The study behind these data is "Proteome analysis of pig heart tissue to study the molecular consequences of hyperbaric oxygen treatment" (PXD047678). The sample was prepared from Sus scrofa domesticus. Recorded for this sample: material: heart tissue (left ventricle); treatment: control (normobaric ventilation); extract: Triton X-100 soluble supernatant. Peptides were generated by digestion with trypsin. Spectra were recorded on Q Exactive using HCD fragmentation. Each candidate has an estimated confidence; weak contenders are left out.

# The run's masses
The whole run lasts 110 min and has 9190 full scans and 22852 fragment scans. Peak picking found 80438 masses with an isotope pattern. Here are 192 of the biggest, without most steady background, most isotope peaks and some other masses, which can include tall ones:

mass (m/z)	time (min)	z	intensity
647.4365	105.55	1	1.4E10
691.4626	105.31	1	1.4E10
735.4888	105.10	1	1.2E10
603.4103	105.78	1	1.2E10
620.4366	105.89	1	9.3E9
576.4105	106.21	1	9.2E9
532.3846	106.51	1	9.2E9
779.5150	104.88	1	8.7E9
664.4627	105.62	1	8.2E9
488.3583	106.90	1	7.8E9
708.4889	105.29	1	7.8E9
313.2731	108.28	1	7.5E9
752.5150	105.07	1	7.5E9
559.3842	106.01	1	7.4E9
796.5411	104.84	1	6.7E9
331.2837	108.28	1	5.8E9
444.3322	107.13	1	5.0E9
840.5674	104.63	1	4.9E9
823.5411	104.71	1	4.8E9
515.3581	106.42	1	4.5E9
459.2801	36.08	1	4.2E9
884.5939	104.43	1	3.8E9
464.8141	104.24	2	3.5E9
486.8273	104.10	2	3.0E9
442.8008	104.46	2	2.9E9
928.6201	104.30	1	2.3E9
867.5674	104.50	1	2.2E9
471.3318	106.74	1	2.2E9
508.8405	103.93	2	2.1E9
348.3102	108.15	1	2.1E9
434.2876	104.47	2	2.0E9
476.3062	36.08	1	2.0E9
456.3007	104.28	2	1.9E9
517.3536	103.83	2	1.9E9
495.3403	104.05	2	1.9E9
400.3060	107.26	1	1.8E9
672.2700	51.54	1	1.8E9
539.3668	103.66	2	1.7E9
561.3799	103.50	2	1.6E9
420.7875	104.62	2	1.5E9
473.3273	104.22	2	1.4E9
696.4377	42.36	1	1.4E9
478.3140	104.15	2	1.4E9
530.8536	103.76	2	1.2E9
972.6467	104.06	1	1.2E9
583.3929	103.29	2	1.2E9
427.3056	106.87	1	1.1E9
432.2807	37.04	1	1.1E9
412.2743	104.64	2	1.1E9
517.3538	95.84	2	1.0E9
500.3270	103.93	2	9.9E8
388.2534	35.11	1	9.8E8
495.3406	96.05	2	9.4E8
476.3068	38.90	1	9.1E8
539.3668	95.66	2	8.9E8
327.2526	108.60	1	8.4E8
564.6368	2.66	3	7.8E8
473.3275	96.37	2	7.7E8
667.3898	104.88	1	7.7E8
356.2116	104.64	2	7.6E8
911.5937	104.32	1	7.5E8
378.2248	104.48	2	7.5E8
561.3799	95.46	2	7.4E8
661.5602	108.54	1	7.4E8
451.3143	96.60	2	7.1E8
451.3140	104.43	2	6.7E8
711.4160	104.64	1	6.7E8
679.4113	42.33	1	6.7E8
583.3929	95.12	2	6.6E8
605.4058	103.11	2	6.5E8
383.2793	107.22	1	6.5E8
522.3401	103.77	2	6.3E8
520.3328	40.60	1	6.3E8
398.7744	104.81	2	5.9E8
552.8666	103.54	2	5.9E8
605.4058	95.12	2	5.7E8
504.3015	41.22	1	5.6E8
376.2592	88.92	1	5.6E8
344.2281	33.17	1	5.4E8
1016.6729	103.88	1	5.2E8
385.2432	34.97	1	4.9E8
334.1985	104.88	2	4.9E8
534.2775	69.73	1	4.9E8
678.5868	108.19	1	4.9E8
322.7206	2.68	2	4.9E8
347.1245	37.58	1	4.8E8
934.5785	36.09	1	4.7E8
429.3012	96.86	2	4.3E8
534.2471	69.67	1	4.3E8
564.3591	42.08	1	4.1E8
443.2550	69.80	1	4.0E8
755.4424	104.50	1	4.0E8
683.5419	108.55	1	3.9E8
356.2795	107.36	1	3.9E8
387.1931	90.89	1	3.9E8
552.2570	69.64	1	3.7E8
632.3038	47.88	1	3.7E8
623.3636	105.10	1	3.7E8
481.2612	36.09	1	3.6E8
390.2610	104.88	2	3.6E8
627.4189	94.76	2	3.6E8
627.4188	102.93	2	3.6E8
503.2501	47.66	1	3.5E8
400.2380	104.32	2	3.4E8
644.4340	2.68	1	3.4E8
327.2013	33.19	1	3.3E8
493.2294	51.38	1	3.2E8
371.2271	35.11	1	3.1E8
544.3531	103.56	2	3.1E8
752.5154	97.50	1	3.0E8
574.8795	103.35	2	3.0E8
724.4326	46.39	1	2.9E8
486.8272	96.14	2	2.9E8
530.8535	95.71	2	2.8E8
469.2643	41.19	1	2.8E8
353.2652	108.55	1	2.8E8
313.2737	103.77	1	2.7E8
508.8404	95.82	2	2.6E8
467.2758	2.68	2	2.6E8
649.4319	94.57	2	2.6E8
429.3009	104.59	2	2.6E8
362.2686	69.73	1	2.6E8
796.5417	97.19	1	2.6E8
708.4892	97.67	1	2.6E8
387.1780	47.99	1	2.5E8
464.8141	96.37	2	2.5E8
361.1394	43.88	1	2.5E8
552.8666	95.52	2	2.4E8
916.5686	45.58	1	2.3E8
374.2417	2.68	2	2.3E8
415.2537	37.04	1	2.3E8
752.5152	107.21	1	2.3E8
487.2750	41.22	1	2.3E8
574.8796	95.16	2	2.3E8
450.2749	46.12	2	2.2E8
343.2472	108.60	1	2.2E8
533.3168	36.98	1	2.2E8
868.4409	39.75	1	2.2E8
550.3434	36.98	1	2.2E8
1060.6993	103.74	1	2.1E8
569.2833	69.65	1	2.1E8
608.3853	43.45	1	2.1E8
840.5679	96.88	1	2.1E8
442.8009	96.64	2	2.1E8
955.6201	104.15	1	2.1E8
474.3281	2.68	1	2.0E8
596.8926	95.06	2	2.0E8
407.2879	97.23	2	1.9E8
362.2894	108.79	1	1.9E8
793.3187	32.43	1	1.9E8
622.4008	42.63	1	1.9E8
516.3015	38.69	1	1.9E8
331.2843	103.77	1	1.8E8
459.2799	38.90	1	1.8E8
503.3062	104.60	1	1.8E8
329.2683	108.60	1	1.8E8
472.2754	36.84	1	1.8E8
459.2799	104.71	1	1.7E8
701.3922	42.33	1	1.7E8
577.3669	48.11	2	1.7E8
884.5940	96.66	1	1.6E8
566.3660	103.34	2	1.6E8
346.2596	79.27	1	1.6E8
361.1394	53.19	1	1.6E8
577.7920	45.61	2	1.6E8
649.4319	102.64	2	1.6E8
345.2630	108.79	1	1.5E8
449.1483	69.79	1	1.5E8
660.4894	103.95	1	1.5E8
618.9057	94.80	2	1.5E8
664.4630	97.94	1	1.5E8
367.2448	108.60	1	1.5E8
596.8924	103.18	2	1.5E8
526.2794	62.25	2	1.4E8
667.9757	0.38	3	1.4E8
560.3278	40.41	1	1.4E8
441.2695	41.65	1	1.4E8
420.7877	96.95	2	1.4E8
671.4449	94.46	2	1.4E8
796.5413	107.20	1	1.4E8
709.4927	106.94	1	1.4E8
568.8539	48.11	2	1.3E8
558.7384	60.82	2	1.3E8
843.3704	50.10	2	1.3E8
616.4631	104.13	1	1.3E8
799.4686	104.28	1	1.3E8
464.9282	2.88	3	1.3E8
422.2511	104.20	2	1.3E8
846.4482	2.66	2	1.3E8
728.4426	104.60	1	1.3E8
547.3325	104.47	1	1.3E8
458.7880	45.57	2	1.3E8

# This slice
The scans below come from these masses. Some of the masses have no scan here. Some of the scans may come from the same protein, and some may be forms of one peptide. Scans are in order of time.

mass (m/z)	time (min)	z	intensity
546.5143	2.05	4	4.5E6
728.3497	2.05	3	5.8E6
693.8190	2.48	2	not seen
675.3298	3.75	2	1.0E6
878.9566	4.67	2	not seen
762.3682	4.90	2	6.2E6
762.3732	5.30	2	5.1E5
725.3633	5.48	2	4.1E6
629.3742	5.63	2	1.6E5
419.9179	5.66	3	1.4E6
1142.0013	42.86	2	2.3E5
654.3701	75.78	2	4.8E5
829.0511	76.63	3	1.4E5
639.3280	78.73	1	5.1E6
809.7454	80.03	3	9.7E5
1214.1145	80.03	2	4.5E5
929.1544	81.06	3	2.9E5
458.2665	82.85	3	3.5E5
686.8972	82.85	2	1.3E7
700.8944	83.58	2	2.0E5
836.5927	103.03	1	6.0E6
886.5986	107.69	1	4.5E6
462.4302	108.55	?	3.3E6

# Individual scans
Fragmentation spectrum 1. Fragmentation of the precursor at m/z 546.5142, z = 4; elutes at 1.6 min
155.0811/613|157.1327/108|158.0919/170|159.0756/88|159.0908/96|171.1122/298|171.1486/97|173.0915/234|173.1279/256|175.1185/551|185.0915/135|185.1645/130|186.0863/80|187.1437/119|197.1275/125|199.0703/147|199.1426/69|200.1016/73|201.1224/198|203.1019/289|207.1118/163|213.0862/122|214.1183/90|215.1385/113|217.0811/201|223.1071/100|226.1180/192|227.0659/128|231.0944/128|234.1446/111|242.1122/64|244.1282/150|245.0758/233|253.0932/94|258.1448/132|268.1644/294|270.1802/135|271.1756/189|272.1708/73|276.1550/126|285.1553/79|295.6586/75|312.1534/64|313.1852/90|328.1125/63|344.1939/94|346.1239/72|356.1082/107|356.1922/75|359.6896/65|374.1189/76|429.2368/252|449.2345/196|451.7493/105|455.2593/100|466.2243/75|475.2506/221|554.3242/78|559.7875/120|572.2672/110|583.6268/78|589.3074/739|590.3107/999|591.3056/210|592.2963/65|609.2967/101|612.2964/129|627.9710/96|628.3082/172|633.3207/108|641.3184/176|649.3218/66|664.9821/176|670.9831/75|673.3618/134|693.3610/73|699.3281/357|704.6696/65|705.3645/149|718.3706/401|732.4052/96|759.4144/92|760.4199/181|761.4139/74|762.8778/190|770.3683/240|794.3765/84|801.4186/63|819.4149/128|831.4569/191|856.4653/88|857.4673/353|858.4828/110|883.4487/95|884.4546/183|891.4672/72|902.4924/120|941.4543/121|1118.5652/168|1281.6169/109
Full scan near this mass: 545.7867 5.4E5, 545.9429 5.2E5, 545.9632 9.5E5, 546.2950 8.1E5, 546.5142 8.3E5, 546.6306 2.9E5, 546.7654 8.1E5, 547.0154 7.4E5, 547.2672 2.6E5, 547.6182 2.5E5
Top candidate: ATEDELDKYSEALKDAQEK
Conf.: confident
Assignments:
m/z 155.08: b2-18
m/z 173.09: b2
m/z 258.14: y2-18
m/z 276.16: y2
m/z 328.11: internal-TED-18
m/z 346.12: internal-TED
m/z 356.11: internal-EDE-18
m/z 359.69: y6^2
m/z 374.12: internal-EDE
m/z 451.75: y8^2
m/z 475.25: y4
m/z 559.79: y10^2
m/z 572.27: y5-18
m/z 627.97: y16^3
m/z 628.31: y16^3 13C
m/z 641.32: y11^2
m/z 670.98: y17^3
m/z 704.67: y18^3
m/z 705.36: y12^2
m/z 718.37: y6
m/z 762.88: y13^2
m/z 819.41: y14^2
m/z 831.46: y7
m/z 902.49: y8
m/z 941.45: y16^2
m/z 1118.57: y10
m/z 1281.62: y11

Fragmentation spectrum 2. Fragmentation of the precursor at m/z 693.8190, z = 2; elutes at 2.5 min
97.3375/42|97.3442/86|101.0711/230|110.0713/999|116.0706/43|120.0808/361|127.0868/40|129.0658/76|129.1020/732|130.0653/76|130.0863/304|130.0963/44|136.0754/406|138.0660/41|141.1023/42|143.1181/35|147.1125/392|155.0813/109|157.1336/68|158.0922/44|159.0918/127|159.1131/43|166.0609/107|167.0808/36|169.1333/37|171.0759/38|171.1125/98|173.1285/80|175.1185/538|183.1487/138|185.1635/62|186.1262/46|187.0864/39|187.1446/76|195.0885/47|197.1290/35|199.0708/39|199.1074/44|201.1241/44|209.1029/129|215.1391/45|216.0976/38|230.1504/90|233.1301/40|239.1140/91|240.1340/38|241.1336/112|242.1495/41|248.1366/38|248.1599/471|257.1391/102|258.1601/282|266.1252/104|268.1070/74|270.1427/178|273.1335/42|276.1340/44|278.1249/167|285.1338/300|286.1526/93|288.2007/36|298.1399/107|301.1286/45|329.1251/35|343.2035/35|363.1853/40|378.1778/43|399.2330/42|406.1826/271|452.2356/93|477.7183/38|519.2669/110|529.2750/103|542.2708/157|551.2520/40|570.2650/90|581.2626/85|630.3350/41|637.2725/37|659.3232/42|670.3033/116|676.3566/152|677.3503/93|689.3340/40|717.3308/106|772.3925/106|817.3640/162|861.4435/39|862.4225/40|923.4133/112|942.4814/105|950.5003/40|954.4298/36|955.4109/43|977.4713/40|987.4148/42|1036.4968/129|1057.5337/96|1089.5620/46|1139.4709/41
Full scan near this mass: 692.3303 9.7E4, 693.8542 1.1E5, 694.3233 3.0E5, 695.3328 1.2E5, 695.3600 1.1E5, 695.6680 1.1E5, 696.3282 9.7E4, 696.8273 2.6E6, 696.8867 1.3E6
Top candidate: LGDFHFSGYDTK
Conf.: confident
Assignments:
m/z 110.07: imm. H
m/z 120.08: imm. F
m/z 129.10: y1-18
m/z 130.09: y1-17
m/z 136.08: imm. Y
m/z 143.12: a2
m/z 147.11: y1
m/z 171.11: b2
m/z 230.15: y2-18
m/z 248.16: y2
m/z 363.19: y3
m/z 477.72: y8^2
m/z 542.27: a5
m/z 551.25: y9^2
m/z 570.27: b5
m/z 637.27: y11^2
m/z 670.30: y6
m/z 689.33: a6
m/z 717.33: b6
m/z 817.36: y7
m/z 954.43: y8
m/z 1139.47: b10

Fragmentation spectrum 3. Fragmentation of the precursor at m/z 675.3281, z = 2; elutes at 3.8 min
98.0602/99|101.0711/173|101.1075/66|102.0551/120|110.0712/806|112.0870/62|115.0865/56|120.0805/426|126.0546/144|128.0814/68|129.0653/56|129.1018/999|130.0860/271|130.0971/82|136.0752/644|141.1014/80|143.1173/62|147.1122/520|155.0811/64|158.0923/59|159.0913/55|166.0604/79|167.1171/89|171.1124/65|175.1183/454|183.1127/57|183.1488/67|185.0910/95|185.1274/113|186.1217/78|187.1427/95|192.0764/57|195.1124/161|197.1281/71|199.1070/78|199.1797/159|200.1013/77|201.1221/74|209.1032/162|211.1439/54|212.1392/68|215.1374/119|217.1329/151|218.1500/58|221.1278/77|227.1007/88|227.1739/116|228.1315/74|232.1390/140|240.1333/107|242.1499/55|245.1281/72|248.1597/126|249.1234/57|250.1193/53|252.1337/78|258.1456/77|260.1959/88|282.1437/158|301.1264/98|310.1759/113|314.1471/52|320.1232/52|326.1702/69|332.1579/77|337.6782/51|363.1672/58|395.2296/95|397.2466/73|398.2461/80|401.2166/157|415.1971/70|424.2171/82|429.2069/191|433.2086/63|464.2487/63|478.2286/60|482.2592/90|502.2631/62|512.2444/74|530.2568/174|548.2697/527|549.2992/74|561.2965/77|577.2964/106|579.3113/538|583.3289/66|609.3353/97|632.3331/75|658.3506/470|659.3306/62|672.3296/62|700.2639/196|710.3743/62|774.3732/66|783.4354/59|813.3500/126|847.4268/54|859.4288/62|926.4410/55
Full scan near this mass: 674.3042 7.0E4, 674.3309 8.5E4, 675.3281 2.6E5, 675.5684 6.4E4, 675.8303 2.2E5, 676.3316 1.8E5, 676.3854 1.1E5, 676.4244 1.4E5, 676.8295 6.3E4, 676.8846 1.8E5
Top candidate: (fo)-QYEHNIINYK
Conf.: tentative
Assignments:
m/z 101.07: imm. Q
m/z 101.11: imm. K
m/z 102.06: imm. E
m/z 110.07: imm. H
m/z 129.07: a1
m/z 129.10: y1-18
m/z 130.09: y1-17
m/z 136.08: imm. Y
m/z 147.11: y1
m/z 310.18: y2
m/z 320.12: b2
m/z 424.22: y3
m/z 700.26: b5
m/z 813.35: b6
m/z 926.44: b7

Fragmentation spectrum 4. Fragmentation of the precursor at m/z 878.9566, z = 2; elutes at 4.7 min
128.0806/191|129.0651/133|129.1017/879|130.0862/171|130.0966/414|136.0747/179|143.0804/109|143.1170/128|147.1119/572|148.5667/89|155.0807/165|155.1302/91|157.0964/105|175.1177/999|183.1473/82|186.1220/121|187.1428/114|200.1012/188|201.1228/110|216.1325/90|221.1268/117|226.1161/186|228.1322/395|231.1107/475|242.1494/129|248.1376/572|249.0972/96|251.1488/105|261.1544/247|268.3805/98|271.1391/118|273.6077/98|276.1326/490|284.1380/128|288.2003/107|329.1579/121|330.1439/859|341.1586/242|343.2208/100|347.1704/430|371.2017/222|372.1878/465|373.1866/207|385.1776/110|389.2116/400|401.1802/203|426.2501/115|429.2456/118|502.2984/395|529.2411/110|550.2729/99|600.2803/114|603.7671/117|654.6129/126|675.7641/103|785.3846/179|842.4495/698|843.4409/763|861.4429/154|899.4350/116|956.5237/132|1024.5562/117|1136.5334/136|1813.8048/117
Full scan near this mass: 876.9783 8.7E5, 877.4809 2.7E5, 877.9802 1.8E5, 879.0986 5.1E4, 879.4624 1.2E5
Top candidate: QFAAQANAIGPWIQNK
Conf.: fairly confident
Assignments:
m/z 129.10: y1-18
m/z 130.09: y1-17
m/z 147.11: y1
m/z 242.15: internal-AIG
m/z 248.14: a2
m/z 261.15: y2
m/z 271.14: internal-AAQ
m/z 276.13: b2
m/z 329.16: b3-18
m/z 330.14: b3-17
m/z 341.16: internal-GPW
m/z 347.17: b3
m/z 371.20: y3-18
m/z 372.19: y3-17
m/z 389.21: y3
m/z 401.18: b4-17
m/z 502.30: y4
m/z 529.24: b5-17
m/z 600.28: b6-17
m/z 842.45: y7

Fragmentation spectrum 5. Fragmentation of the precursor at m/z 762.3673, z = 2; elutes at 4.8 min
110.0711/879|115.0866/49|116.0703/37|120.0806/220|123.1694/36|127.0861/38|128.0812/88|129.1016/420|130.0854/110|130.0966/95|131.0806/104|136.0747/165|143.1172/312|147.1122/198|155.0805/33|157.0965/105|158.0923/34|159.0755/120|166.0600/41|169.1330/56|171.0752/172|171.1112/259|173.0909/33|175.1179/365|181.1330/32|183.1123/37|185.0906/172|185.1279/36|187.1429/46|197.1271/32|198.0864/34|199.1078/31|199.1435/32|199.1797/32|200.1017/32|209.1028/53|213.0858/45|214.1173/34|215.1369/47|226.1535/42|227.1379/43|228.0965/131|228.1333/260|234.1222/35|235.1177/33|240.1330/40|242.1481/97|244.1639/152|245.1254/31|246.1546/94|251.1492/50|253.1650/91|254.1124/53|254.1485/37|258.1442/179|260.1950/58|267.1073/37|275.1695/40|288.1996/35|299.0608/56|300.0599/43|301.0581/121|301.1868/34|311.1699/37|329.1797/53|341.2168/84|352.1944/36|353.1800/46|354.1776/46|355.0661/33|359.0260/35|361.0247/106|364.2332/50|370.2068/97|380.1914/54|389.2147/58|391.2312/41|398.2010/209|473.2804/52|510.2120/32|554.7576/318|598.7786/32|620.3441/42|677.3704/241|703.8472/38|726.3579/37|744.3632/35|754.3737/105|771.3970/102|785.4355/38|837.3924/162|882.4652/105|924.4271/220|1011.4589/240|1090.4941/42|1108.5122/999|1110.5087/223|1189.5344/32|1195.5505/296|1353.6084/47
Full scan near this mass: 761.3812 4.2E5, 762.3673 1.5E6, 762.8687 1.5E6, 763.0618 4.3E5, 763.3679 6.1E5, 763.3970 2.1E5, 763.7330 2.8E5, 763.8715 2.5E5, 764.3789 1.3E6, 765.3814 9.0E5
Top candidate: GLGTSPSSC(cam)GFQVAR
Conf.: confident
Assignments:
m/z 120.08: imm. F
m/z 131.08: internal-GT-28
m/z 143.12: a2
m/z 157.10: internal-SP-28
m/z 158.09: y1-17
m/z 159.08: internal-GT
m/z 171.11: b2
m/z 175.12: y1
m/z 185.09: internal-SP
m/z 228.13: b3
m/z 246.15: y2
m/z 301.19: a4
m/z 311.17: b4-18
m/z 329.18: b4
m/z 398.20: b5-18
m/z 473.28: y4
m/z 554.76: y10^2
m/z 620.34: y5
m/z 677.37: y6
m/z 837.39: y7
m/z 924.43: y8
m/z 1011.46: y9
m/z 1090.49: y10-18
m/z 1108.51: y10
m/z 1195.55: y11
m/z 1353.61: y13

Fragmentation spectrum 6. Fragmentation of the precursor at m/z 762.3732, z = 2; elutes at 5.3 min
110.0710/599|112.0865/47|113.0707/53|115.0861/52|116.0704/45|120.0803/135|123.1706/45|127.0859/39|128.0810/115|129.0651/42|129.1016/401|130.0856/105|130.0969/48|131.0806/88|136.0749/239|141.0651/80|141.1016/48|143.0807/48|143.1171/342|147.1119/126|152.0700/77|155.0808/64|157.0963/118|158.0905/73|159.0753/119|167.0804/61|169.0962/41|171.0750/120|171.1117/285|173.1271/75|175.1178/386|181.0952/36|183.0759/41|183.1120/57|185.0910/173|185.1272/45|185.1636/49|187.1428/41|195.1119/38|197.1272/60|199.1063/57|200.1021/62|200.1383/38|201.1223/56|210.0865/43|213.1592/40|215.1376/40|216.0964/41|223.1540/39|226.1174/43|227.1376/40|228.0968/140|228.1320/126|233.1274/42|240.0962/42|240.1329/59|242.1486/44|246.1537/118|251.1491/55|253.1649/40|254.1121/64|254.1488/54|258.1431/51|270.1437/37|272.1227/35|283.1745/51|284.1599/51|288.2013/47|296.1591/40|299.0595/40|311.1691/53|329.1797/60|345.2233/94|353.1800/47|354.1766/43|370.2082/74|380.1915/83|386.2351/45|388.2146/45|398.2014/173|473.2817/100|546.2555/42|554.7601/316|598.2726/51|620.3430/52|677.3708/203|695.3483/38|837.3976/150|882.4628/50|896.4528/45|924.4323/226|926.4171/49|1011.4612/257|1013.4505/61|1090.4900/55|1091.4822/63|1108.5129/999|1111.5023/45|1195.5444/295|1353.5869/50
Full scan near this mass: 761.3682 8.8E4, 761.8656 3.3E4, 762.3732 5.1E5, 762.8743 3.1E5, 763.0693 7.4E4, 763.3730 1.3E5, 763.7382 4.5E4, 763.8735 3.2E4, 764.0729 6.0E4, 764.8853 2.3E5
The same precursor as scan 5. Shared peaks include scan 5's y5, y6, y7, y8, y9, y10, y10^2 and y11.
Top candidate: GLGTSPSSC(cam)GFQVAR
Conf.: fairly confident
Assignments:
m/z 112.09: imm. R-17
m/z 120.08: imm. F
m/z 131.08: internal-GT-28
m/z 141.07: internal-GT-18
m/z 143.12: a2
m/z 157.10: internal-SP-28
m/z 158.09: y1-17
m/z 159.08: internal-GT
m/z 167.08: internal-SP-18
m/z 171.11: b2
m/z 175.12: y1
m/z 185.09: internal-SP
m/z 200.14: a3
m/z 228.13: b3
m/z 246.15: y2
m/z 254.11: internal-SPS-18
m/z 272.12: internal-SPS
m/z 311.17: b4-18
m/z 329.18: b4
m/z 345.22: y3
m/z 398.20: b5-18
m/z 473.28: y4
m/z 554.76: y10^2
m/z 598.27: y11^2
m/z 620.34: y5
m/z 677.37: y6
m/z 837.40: y7
m/z 924.43: y8
m/z 1011.46: y9
m/z 1090.49: y10-18
m/z 1091.48: y10-17
m/z 1108.51: y10
m/z 1195.54: y11

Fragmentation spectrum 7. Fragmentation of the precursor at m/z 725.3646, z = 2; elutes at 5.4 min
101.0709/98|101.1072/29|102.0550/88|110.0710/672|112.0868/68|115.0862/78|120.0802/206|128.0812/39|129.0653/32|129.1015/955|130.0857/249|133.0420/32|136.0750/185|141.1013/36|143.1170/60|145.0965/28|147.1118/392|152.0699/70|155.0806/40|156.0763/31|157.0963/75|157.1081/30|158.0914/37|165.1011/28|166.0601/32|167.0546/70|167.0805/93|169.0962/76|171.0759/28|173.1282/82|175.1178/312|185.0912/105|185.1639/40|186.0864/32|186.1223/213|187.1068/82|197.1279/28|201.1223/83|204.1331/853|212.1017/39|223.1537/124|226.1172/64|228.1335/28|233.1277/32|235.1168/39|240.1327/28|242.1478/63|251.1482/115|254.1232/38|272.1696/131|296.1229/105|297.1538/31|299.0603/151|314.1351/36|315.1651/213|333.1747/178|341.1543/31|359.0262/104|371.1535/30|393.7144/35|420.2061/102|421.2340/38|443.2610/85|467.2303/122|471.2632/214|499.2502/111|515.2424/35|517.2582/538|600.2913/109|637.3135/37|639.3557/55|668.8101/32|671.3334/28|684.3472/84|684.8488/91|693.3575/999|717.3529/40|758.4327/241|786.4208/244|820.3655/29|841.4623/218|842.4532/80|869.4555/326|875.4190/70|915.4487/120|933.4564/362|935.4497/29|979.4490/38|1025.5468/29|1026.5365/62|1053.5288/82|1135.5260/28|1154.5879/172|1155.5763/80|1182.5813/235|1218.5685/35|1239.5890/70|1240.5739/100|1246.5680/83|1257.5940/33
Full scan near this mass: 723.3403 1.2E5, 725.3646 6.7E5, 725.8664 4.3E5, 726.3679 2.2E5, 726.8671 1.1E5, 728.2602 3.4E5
Top candidate: ISNRPAFM(ox)PSEGK
Conf.: tentative
Alternative assignments: LSNRPAFM(ox)PSEGK (doubtful)
Leucine and isoleucine cannot be told apart here.
Assignments, assuming the first:
m/z 101.11: imm. K
m/z 102.06: imm. E
m/z 112.09: imm. R-17
m/z 120.08: imm. F
m/z 129.10: y1-18
m/z 130.09: y1-17
m/z 147.11: y1
m/z 173.13: a2
m/z 186.12: y2-18
m/z 187.11: y2-17
m/z 201.12: b2
m/z 204.13: y2
m/z 296.12: internal-PSE-18
m/z 297.15: b3-18
m/z 314.14: internal-PSE
m/z 315.17: b3
m/z 333.17: y3
m/z 371.15: internal-PSEG
m/z 393.71: b7^2
m/z 420.21: y4
m/z 467.23: b8^2
m/z 471.26: b4
m/z 499.25: y5-18
m/z 517.26: y5
m/z 600.29: y6-64
m/z 639.36: b6
m/z 668.81: y12^2
m/z 693.36: p-64^2
m/z 786.42: b7
m/z 869.46: b8-64
m/z 915.45: b8-18
m/z 933.46: b8
m/z 979.45: y9
m/z 1182.58: b11-64

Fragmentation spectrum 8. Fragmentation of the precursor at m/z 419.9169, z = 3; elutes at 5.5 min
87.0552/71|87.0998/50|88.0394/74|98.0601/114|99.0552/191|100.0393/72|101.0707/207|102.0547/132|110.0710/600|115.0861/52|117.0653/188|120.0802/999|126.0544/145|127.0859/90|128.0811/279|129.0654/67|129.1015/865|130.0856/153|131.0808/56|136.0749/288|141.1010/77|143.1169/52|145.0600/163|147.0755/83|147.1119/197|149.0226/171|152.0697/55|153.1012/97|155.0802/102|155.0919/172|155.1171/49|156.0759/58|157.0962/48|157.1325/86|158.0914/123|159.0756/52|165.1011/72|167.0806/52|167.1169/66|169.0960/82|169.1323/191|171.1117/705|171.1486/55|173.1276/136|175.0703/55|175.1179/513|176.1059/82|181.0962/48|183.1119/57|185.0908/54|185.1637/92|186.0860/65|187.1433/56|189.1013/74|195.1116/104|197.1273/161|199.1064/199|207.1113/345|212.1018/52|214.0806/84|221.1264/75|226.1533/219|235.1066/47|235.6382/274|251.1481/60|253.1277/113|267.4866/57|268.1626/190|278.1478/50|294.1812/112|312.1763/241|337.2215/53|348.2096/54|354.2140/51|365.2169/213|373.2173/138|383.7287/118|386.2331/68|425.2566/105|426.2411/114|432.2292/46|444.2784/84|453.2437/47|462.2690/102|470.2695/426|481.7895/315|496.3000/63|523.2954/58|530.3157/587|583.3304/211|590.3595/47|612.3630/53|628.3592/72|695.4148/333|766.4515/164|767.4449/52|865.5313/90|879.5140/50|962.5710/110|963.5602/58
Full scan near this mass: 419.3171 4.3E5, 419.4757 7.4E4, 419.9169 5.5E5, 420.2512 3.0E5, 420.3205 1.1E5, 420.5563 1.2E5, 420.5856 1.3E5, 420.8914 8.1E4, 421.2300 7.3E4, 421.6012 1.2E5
Top candidate: TPPPVAPKPPTR
Conf.: confident
Assignments:
m/z 158.09: y1-17
m/z 171.11: a2
m/z 175.12: y1
m/z 181.10: b2-18
m/z 199.11: b2
m/z 235.64: y4^2
m/z 268.16: a3
m/z 278.15: b3-18
m/z 294.18: internal-PPV
m/z 348.21: y6^2
m/z 365.22: internal-PPVA
m/z 373.22: y3
m/z 383.73: y7^2
m/z 386.23: y11^3
m/z 453.24: y4-17
m/z 462.27: internal-PPPVA
m/z 470.27: y4
m/z 481.79: y9^2
m/z 530.32: y10^2
m/z 590.36: internal-PPVAPK
m/z 695.41: y6
m/z 766.45: y7
m/z 962.57: y9

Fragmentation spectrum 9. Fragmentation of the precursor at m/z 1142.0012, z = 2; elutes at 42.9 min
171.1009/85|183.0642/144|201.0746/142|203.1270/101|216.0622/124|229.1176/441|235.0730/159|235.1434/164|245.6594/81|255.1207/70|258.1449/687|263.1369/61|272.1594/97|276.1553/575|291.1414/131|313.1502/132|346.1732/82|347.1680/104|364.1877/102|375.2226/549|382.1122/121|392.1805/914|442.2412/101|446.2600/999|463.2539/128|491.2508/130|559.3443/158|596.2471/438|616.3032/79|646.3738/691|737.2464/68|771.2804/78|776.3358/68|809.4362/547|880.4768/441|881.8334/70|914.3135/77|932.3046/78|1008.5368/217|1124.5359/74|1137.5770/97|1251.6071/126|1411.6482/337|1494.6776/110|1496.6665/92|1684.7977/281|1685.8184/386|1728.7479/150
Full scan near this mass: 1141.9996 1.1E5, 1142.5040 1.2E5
Top candidate: LDYVSM(ox)M(ox)C(cam)NEQAYSLAVEK
Conf.: confident
Assignments:
m/z 229.12: b2
m/z 235.07: internal-SM(ox)
m/z 235.14: internal-YV-28
m/z 258.14: y2-18
m/z 263.14: internal-YV
m/z 272.16: internal-SLA
m/z 276.16: y2
m/z 364.19: a3
m/z 375.22: y3
m/z 382.11: internal-SM(ox)M(ox)
m/z 392.18: b3
m/z 446.26: y4
m/z 463.25: a4
m/z 491.25: b4
m/z 559.34: y5
m/z 646.37: y6
m/z 809.44: y7
m/z 880.48: y8
m/z 1008.54: y9
m/z 1137.58: y10
m/z 1251.61: y11
m/z 1411.65: y12
m/z 1494.68: y13-64
m/z 1728.75: y15-64

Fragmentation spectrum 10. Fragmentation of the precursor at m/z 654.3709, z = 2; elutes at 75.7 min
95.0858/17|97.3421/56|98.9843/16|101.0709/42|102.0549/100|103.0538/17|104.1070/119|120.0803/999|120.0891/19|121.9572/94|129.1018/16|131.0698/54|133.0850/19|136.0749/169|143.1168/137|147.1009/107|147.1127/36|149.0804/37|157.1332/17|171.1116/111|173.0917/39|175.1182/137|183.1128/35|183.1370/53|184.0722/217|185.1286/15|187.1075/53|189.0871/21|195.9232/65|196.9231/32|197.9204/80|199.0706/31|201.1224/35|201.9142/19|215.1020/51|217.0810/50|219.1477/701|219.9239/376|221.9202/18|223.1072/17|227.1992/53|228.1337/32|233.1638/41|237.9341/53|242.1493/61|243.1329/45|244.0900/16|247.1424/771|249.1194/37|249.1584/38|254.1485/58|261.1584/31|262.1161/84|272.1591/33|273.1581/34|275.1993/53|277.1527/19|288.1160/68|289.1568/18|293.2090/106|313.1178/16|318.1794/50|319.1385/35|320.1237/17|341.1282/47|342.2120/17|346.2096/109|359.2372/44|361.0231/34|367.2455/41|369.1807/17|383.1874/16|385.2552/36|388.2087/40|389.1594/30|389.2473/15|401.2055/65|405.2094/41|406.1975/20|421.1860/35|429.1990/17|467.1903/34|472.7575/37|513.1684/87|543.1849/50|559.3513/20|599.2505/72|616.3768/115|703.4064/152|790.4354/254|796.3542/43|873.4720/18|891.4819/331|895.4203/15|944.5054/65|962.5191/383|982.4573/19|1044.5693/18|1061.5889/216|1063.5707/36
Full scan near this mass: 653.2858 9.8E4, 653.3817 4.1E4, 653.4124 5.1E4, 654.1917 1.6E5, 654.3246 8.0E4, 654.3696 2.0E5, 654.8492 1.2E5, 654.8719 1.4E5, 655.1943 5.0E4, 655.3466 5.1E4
Top candidate: VFVATSSGSIAIR
Conf.: confident
Assignments:
m/z 120.08: imm. F
m/z 143.12: internal-VA-28
m/z 157.13: internal-IA-28
m/z 171.11: internal-VA
m/z 173.09: internal-AT
m/z 175.12: y1
m/z 183.11: internal-SI-18
m/z 185.13: internal-IA
m/z 189.09: internal-TS
m/z 201.12: internal-SI
m/z 219.15: a2
m/z 247.14: b2
m/z 254.15: internal-VAT-18
m/z 272.16: internal-VAT
m/z 318.18: internal-FVA
m/z 342.21: y3-17
m/z 346.21: b3
m/z 359.24: y3
m/z 472.76: y10-18^2
m/z 559.35: y5
m/z 616.38: y6
m/z 703.41: y7
m/z 790.44: y8
m/z 873.47: y9-18
m/z 891.48: y9
m/z 944.51: y10-18
m/z 962.52: y10
m/z 1044.57: y11-17
m/z 1061.59: y11

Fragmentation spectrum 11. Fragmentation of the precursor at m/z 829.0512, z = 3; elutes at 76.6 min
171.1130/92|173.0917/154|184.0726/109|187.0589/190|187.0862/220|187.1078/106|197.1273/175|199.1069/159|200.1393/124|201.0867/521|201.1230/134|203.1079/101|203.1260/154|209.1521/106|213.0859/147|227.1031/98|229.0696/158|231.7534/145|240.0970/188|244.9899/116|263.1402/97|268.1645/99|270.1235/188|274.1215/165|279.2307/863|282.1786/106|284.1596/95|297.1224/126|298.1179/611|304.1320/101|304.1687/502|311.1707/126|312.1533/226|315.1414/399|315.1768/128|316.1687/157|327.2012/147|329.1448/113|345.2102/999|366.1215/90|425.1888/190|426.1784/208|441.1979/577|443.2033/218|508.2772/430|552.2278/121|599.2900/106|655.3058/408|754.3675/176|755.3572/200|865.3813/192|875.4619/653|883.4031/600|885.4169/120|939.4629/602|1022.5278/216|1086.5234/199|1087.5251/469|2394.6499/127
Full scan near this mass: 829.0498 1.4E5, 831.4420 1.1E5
Top candidate: QWQPDVEWAEQFGGAVM(ox)YPTK isolated at M+2
Conf.: fairly confident
Assignments:
m/z 298.12: b2-17
m/z 312.15: internal-PDV
m/z 315.14: b2
m/z 327.20: y3-18
m/z 329.14: internal-AEQ
m/z 345.21: y3
m/z 425.19: b3-18
m/z 426.18: b3-17
m/z 441.20: internal-PDVE
m/z 443.20: b3
m/z 508.28: y4
m/z 599.29: y11-17^2
m/z 655.31: y5
m/z 754.37: y6
m/z 865.38: y15^2
m/z 875.46: y9-64
m/z 883.40: b7
m/z 939.46: y9
m/z 1022.53: y10-64
m/z 1086.52: y10
m/z 1087.53: y10 13C

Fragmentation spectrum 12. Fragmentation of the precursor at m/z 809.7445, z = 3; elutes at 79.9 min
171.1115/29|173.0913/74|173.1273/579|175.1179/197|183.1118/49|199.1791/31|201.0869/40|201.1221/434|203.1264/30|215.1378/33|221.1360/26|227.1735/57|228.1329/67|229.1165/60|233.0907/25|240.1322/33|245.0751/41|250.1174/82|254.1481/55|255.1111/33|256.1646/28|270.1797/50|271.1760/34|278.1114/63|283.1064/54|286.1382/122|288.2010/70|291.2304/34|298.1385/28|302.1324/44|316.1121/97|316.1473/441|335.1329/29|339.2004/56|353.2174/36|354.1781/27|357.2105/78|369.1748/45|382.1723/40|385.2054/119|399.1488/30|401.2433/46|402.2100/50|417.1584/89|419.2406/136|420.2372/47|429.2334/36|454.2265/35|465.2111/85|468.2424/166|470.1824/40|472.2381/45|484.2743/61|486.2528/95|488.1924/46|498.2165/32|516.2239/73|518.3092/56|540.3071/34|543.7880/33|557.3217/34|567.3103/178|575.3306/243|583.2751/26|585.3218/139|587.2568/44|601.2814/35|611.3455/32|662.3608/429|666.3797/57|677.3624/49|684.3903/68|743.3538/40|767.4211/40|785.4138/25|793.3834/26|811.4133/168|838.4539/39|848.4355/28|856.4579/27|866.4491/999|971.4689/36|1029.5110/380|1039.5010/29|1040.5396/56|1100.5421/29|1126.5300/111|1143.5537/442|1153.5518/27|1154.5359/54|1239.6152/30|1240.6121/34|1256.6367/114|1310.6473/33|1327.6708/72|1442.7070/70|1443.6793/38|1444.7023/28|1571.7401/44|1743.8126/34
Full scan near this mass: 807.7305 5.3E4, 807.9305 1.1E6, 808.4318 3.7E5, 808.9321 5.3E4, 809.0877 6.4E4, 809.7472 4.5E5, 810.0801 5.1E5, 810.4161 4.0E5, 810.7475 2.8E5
Top candidate: TVDIGVVTAEDALNYGFSGVMLR
Conf.: confident
Assignments:
m/z 171.11: internal-IG
m/z 173.09: internal-TA
m/z 173.13: a2
m/z 175.12: y1
m/z 183.11: b2-18
m/z 201.09: internal-AE
m/z 201.12: b2
m/z 228.13: internal-LN
m/z 229.12: internal-DI
m/z 245.08: internal-ED
m/z 250.12: internal-NY-28
m/z 256.16: internal-GVV
m/z 270.18: internal-IGV
m/z 271.18: y2-17
m/z 278.11: internal-NY
m/z 286.14: internal-DIG
m/z 288.20: y2
m/z 298.14: b3-18
m/z 302.13: internal-TAE
m/z 316.11: internal-AED
m/z 316.15: b3
m/z 335.13: internal-NYG
m/z 357.21: internal-GVVT
m/z 385.21: internal-VDIG
m/z 402.21: y3-17
m/z 417.16: internal-TAED
m/z 419.24: y3
m/z 429.23: b4
m/z 468.24: b5-18
m/z 486.25: b5
m/z 518.31: y4
m/z 557.32: a6
m/z 567.31: b6-18
m/z 575.33: y5
m/z 585.32: b6
m/z 662.36: y6
m/z 666.38: b7-18
m/z 684.39: b7
m/z 767.42: b8-18
m/z 838.45: b9-18
m/z 848.44: y8-18
m/z 866.45: y8
m/z 1029.51: y9
m/z 1100.54: b11
m/z 1126.53: y10-17
m/z 1143.55: y10
m/z 1239.62: y11-17
m/z 1240.61: y11-17 13C
m/z 1256.64: y11
m/z 1310.65: y12-17
m/z 1327.67: y12
m/z 1442.71: y13
m/z 1571.74: y14
m/z 1743.81: y16

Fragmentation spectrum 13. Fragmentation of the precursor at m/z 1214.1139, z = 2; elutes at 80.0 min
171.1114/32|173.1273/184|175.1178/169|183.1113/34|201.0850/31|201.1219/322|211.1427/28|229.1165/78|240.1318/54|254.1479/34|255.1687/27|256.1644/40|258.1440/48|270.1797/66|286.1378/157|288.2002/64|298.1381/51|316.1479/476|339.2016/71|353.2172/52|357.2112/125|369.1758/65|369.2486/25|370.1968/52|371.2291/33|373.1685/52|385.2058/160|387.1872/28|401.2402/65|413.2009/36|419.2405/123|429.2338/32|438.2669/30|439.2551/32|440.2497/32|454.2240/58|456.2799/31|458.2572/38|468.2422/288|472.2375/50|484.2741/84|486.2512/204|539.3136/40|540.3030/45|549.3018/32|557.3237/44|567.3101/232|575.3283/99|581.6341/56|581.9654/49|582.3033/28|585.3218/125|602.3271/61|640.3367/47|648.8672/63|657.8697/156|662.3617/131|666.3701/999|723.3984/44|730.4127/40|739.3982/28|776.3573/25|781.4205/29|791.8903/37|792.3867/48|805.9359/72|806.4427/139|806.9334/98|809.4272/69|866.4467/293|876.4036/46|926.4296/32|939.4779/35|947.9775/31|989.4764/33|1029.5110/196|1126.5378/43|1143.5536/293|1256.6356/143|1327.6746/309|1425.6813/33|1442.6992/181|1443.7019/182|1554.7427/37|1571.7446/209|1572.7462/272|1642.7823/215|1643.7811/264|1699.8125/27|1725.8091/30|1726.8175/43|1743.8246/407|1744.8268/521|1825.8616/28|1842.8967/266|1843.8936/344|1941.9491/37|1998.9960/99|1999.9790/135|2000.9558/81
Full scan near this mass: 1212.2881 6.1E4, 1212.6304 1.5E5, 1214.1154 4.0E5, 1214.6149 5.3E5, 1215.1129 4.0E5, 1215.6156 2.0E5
The same neutral mass as scan 12, at another charge and at about the same time. Recurring here: scan 12's y8, y9, y10, y11, y12, y13, y14 and y16.
Top candidate: TVDIGVVTAEDALNYGFSGVMLR
Conf.: confident
Assignments:
m/z 171.11: internal-IG
m/z 173.13: a2
m/z 175.12: y1
m/z 183.11: b2-18
m/z 201.09: internal-AE
m/z 201.12: b2
m/z 229.12: internal-DI
m/z 256.16: internal-GVV
m/z 270.18: internal-IGV
m/z 286.14: internal-DIG
m/z 288.20: y2
m/z 298.14: b3-18
m/z 316.15: b3
m/z 357.21: internal-GVVT
m/z 369.25: internal-IGVV
m/z 371.23: internal-VVTA
m/z 385.21: internal-VDIG
m/z 419.24: y3
m/z 429.23: b4
m/z 458.26: a5
m/z 468.24: b5-18
m/z 486.25: b5
m/z 557.32: a6
m/z 567.31: b6-18
m/z 575.33: y5
m/z 585.32: b6
m/z 662.36: y6
m/z 666.37: b7-18
m/z 809.43: y7
m/z 866.45: y8
m/z 1029.51: y9
m/z 1126.54: y10-17
m/z 1143.55: y10
m/z 1256.64: y11
m/z 1327.67: y12
m/z 1425.68: y13-17
m/z 1442.70: y13
m/z 1443.70: y13 13C
m/z 1571.74: y14
m/z 1572.75: y14 13C
m/z 1642.78: y15
m/z 1643.78: y15 13C
m/z 1725.81: y16-18
m/z 1726.82: y16-18 13C
m/z 1743.82: y16
m/z 1744.83: y16 13C
m/z 1825.86: y17-17
m/z 1842.90: y17
m/z 1843.89: y17 13C
m/z 1941.95: y18
m/z 1999.00: y19

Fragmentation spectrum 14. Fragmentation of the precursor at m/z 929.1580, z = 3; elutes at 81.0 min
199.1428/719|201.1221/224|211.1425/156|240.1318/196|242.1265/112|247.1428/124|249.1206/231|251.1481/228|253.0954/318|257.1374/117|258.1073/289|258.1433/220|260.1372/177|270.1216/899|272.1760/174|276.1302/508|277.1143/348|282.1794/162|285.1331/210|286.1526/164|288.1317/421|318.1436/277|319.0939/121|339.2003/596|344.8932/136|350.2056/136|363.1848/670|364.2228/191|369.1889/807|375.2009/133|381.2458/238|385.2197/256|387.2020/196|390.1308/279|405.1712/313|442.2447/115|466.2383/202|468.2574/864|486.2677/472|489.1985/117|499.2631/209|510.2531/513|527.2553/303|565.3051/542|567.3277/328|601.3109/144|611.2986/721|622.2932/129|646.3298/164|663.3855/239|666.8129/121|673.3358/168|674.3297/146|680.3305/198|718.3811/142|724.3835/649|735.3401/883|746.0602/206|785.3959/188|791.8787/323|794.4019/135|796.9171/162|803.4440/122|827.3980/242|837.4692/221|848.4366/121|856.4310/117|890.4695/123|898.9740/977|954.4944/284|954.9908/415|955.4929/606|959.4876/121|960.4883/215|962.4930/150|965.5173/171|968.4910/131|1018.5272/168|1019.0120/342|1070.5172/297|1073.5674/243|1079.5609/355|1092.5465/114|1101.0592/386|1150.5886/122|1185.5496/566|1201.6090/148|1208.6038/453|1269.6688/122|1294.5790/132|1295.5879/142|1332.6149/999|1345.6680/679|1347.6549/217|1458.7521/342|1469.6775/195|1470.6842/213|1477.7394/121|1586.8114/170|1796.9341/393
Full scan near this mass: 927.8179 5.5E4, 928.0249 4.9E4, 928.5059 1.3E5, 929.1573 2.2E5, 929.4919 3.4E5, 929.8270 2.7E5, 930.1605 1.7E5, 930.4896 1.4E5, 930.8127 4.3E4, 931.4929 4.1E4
Top candidate: VVWTVFQEPIQLHENQILTFSEK
Conf.: confident
Assignments:
m/z 199.14: b2
m/z 258.14: y2-18
m/z 339.20: internal-PIQ
m/z 363.18: y3
m/z 369.19: internal-VWT-18
m/z 375.20: internal-VFQ
m/z 385.22: b3
m/z 387.20: internal-VWT
m/z 405.17: internal-FQE
m/z 468.26: b4-18
m/z 486.27: b4
m/z 510.25: y4
m/z 567.33: b5-18
m/z 611.30: y5
m/z 673.34: y11^2
m/z 718.38: internal-PIQLHE
m/z 724.38: y6
m/z 785.40: y13-17^2
m/z 837.47: y7
m/z 890.47: y15-17^2
m/z 898.97: y15^2
m/z 954.49: y16-18^2
m/z 954.99: y16-17^2
m/z 955.49: y16-17^2 13C
m/z 965.52: y8
m/z 1018.53: y17-18^2
m/z 1019.01: y17-17^2
m/z 1079.56: y9
m/z 1092.55: y18-17^2
m/z 1101.06: y18^2
m/z 1150.59: y19^2
m/z 1208.60: y10
m/z 1345.67: y11
m/z 1458.75: y12
m/z 1586.81: y13
m/z 1796.93: y15

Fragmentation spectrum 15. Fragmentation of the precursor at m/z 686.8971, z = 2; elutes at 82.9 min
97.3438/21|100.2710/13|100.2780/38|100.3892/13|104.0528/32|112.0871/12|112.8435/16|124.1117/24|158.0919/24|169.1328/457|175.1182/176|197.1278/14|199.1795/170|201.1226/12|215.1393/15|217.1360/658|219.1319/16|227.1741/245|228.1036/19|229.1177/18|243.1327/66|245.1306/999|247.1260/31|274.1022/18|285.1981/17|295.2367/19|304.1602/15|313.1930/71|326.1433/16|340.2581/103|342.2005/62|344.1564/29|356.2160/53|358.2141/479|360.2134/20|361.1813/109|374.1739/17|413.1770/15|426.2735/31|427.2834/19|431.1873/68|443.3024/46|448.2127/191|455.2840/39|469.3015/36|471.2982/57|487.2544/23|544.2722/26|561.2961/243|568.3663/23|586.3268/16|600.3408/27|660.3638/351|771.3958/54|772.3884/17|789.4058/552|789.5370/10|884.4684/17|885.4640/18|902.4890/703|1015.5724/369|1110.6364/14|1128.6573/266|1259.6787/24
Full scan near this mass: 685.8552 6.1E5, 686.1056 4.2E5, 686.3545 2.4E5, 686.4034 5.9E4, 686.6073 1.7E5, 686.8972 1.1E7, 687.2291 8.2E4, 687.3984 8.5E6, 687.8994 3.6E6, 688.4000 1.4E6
Top candidate: LMLLLEVISGER
Conf.: confident
Assignments:
m/z 104.05: imm. M
m/z 112.09: imm. R-17
m/z 158.09: y1-17
m/z 175.12: y1
m/z 199.18: internal-LL-28
m/z 201.12: internal-IS
m/z 215.14: internal-LE-28
m/z 217.14: a2
m/z 227.17: internal-LL
m/z 229.12: internal-EV
m/z 243.13: internal-LE
m/z 245.13: b2
m/z 274.10: internal-SGE
m/z 304.16: y2
m/z 340.26: internal-LLL
m/z 342.20: internal-LEV
m/z 344.16: y3-17
m/z 356.22: internal-LLE
m/z 358.21: b3
m/z 361.18: y3
m/z 431.19: y4-17
m/z 443.30: a4
m/z 448.21: y4
m/z 455.28: internal-LLEV
m/z 469.30: internal-LLLE
m/z 471.30: b4
m/z 544.27: y5-17
m/z 561.30: y5
m/z 660.36: y6
m/z 771.40: y7-18
m/z 789.41: y7
m/z 885.46: y8-17
m/z 902.49: y8
m/z 1015.57: y9
m/z 1110.64: y10-18
m/z 1128.66: y10

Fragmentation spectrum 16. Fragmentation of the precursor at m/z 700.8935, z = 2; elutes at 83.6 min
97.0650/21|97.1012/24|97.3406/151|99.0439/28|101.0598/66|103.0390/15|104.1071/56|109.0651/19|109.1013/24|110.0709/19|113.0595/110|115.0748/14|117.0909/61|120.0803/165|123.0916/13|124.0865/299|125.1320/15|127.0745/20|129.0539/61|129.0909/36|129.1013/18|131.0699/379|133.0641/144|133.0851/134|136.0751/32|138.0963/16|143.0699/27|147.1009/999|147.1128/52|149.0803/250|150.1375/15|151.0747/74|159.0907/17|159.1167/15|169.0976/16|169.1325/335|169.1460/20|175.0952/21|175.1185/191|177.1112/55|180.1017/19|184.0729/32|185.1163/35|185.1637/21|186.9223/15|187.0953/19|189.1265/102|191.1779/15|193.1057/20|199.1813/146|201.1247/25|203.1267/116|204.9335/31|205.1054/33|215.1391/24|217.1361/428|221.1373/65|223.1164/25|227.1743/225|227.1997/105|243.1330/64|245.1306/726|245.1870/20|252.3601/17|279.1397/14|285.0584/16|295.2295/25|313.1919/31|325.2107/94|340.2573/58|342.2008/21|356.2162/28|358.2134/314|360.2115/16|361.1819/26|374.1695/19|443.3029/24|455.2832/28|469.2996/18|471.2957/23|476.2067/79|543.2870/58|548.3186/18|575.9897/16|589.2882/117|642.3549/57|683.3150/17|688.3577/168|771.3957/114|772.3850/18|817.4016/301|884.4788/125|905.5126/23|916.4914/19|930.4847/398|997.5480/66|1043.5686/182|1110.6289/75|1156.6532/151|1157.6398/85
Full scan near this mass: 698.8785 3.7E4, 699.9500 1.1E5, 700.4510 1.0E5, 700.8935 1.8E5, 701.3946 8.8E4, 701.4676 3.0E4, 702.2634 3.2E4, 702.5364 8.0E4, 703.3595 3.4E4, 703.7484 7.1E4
Against scan 15, the neutral mass is about 27.99 Da heavier. Shared peaks include that scan's b2, b3, b4, y1 and y3. Moved by the same mass: that scan's y4 to 476.21, y5 to 589.29, y6 to 688.36, y7 to 817.40, y8 to 930.48.
Top candidate: LMLLLEVIS(fo)GER
Conf.: fairly confident
Assignments:
m/z 175.12: y1
m/z 217.14: a2
m/z 245.13: b2
m/z 340.26: internal-LLL
m/z 342.20: internal-LEV
m/z 356.22: internal-LLE
m/z 358.21: b3
m/z 361.18: y3
m/z 443.30: a4
m/z 455.28: internal-LLEV
m/z 469.30: internal-LLLE
m/z 471.30: b4
m/z 476.21: y4
m/z 589.29: y5
m/z 688.36: y6
m/z 817.40: y7
m/z 930.48: y8
m/z 1043.57: y9
m/z 1156.65: y10

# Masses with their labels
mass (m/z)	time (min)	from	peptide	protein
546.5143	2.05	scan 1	ATEDELDKYSEALKDAQEK	a variant or close relative of TPM1
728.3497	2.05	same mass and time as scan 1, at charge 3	ATEDELDKYSEALKDAQEK	a variant or close relative of TPM1
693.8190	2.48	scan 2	LGDFHFSGYDTK	CA4
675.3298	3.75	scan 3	(fo)-QYEHNIINYK (uncertain)	ACTN2, if the peptide is right
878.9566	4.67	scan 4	QFAAQANAIGPWIQNK	ACTN2
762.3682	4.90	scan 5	GLGTSPSSC(cam)GFQVAR	Synaptopodin 2-like protein (A0A480SCG7)
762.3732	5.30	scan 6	GLGTSPSSC(cam)GFQVAR	Synaptopodin 2-like protein (A0A480SCG7)
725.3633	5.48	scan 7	ISNRPAFM(ox)PSEGK (I or L uncertain)	ACTN2
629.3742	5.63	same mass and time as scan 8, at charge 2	TPPPVAPKPPTR	Synaptopodin 2-like protein (A0A480SCG7)
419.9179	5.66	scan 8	TPPPVAPKPPTR	Synaptopodin 2-like protein (A0A480SCG7)
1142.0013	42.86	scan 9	LDYVSM(ox)M(ox)C(cam)NEQAYSLAVEK	NADH dehydrogenase [ubiquinone] iron-sulfur protein 2, mitochondrial (A0A480XQH6)
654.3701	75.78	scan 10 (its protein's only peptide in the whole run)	VFVATSSGSIAIR	SH3 domain binding glutamate rich protein (A0A8D1BCT0) (rests on one peptide)
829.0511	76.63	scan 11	QWQPDVEWAEQFGGAVM(ox)YPTK isolated at M+2	NADH dehydrogenase [ubiquinone] iron-sulfur protein 2, mitochondrial (A0A480XQH6)
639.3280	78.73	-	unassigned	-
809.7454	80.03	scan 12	TVDIGVVTAEDALNYGFSGVMLR	NADH dehydrogenase [ubiquinone] iron-sulfur protein 2, mitochondrial (A0A480XQH6)
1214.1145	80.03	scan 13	TVDIGVVTAEDALNYGFSGVMLR	NADH dehydrogenase [ubiquinone] iron-sulfur protein 2, mitochondrial (A0A480XQH6)
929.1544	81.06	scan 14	VVWTVFQEPIQLHENQILTFSEK	CA4
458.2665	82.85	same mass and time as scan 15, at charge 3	LMLLLEVISGER	ACTN2
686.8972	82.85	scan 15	LMLLLEVISGER	ACTN2
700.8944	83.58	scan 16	LMLLLEVIS(fo)GER	ACTN2
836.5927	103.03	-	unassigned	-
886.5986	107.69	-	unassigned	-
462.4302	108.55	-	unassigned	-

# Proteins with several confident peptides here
- Scans 2 and 14: 2 peptides of Carbonic anhydrase 4 (CA4, A0A8D1G474). These scans cover residues 67-78 and 313-335 of its 392 residues.
- Scans 4, 7, 15 and 16: 3 peptides of F-actin cross-linking protein (ACTN2, F1RHL9). These scans cover residues 72-83, 354-366 and 641-656 of its 894 residues. Scan 3 may belong here too.
- Scans 5, 6 and 8: 2 peptides of Synaptopodin 2-like protein (A0A480SCG7). These scans cover residues 722-733 and 942-956 of its 978 residues.
- Scans 9, 11, 12 and 13: 3 peptides of NADH dehydrogenase [ubiquinone] iron-sulfur protein 2, mitochondrial (A0A480XQH6). These scans cover residues 91-111, 194-212 and 327-349 of its 518 residues.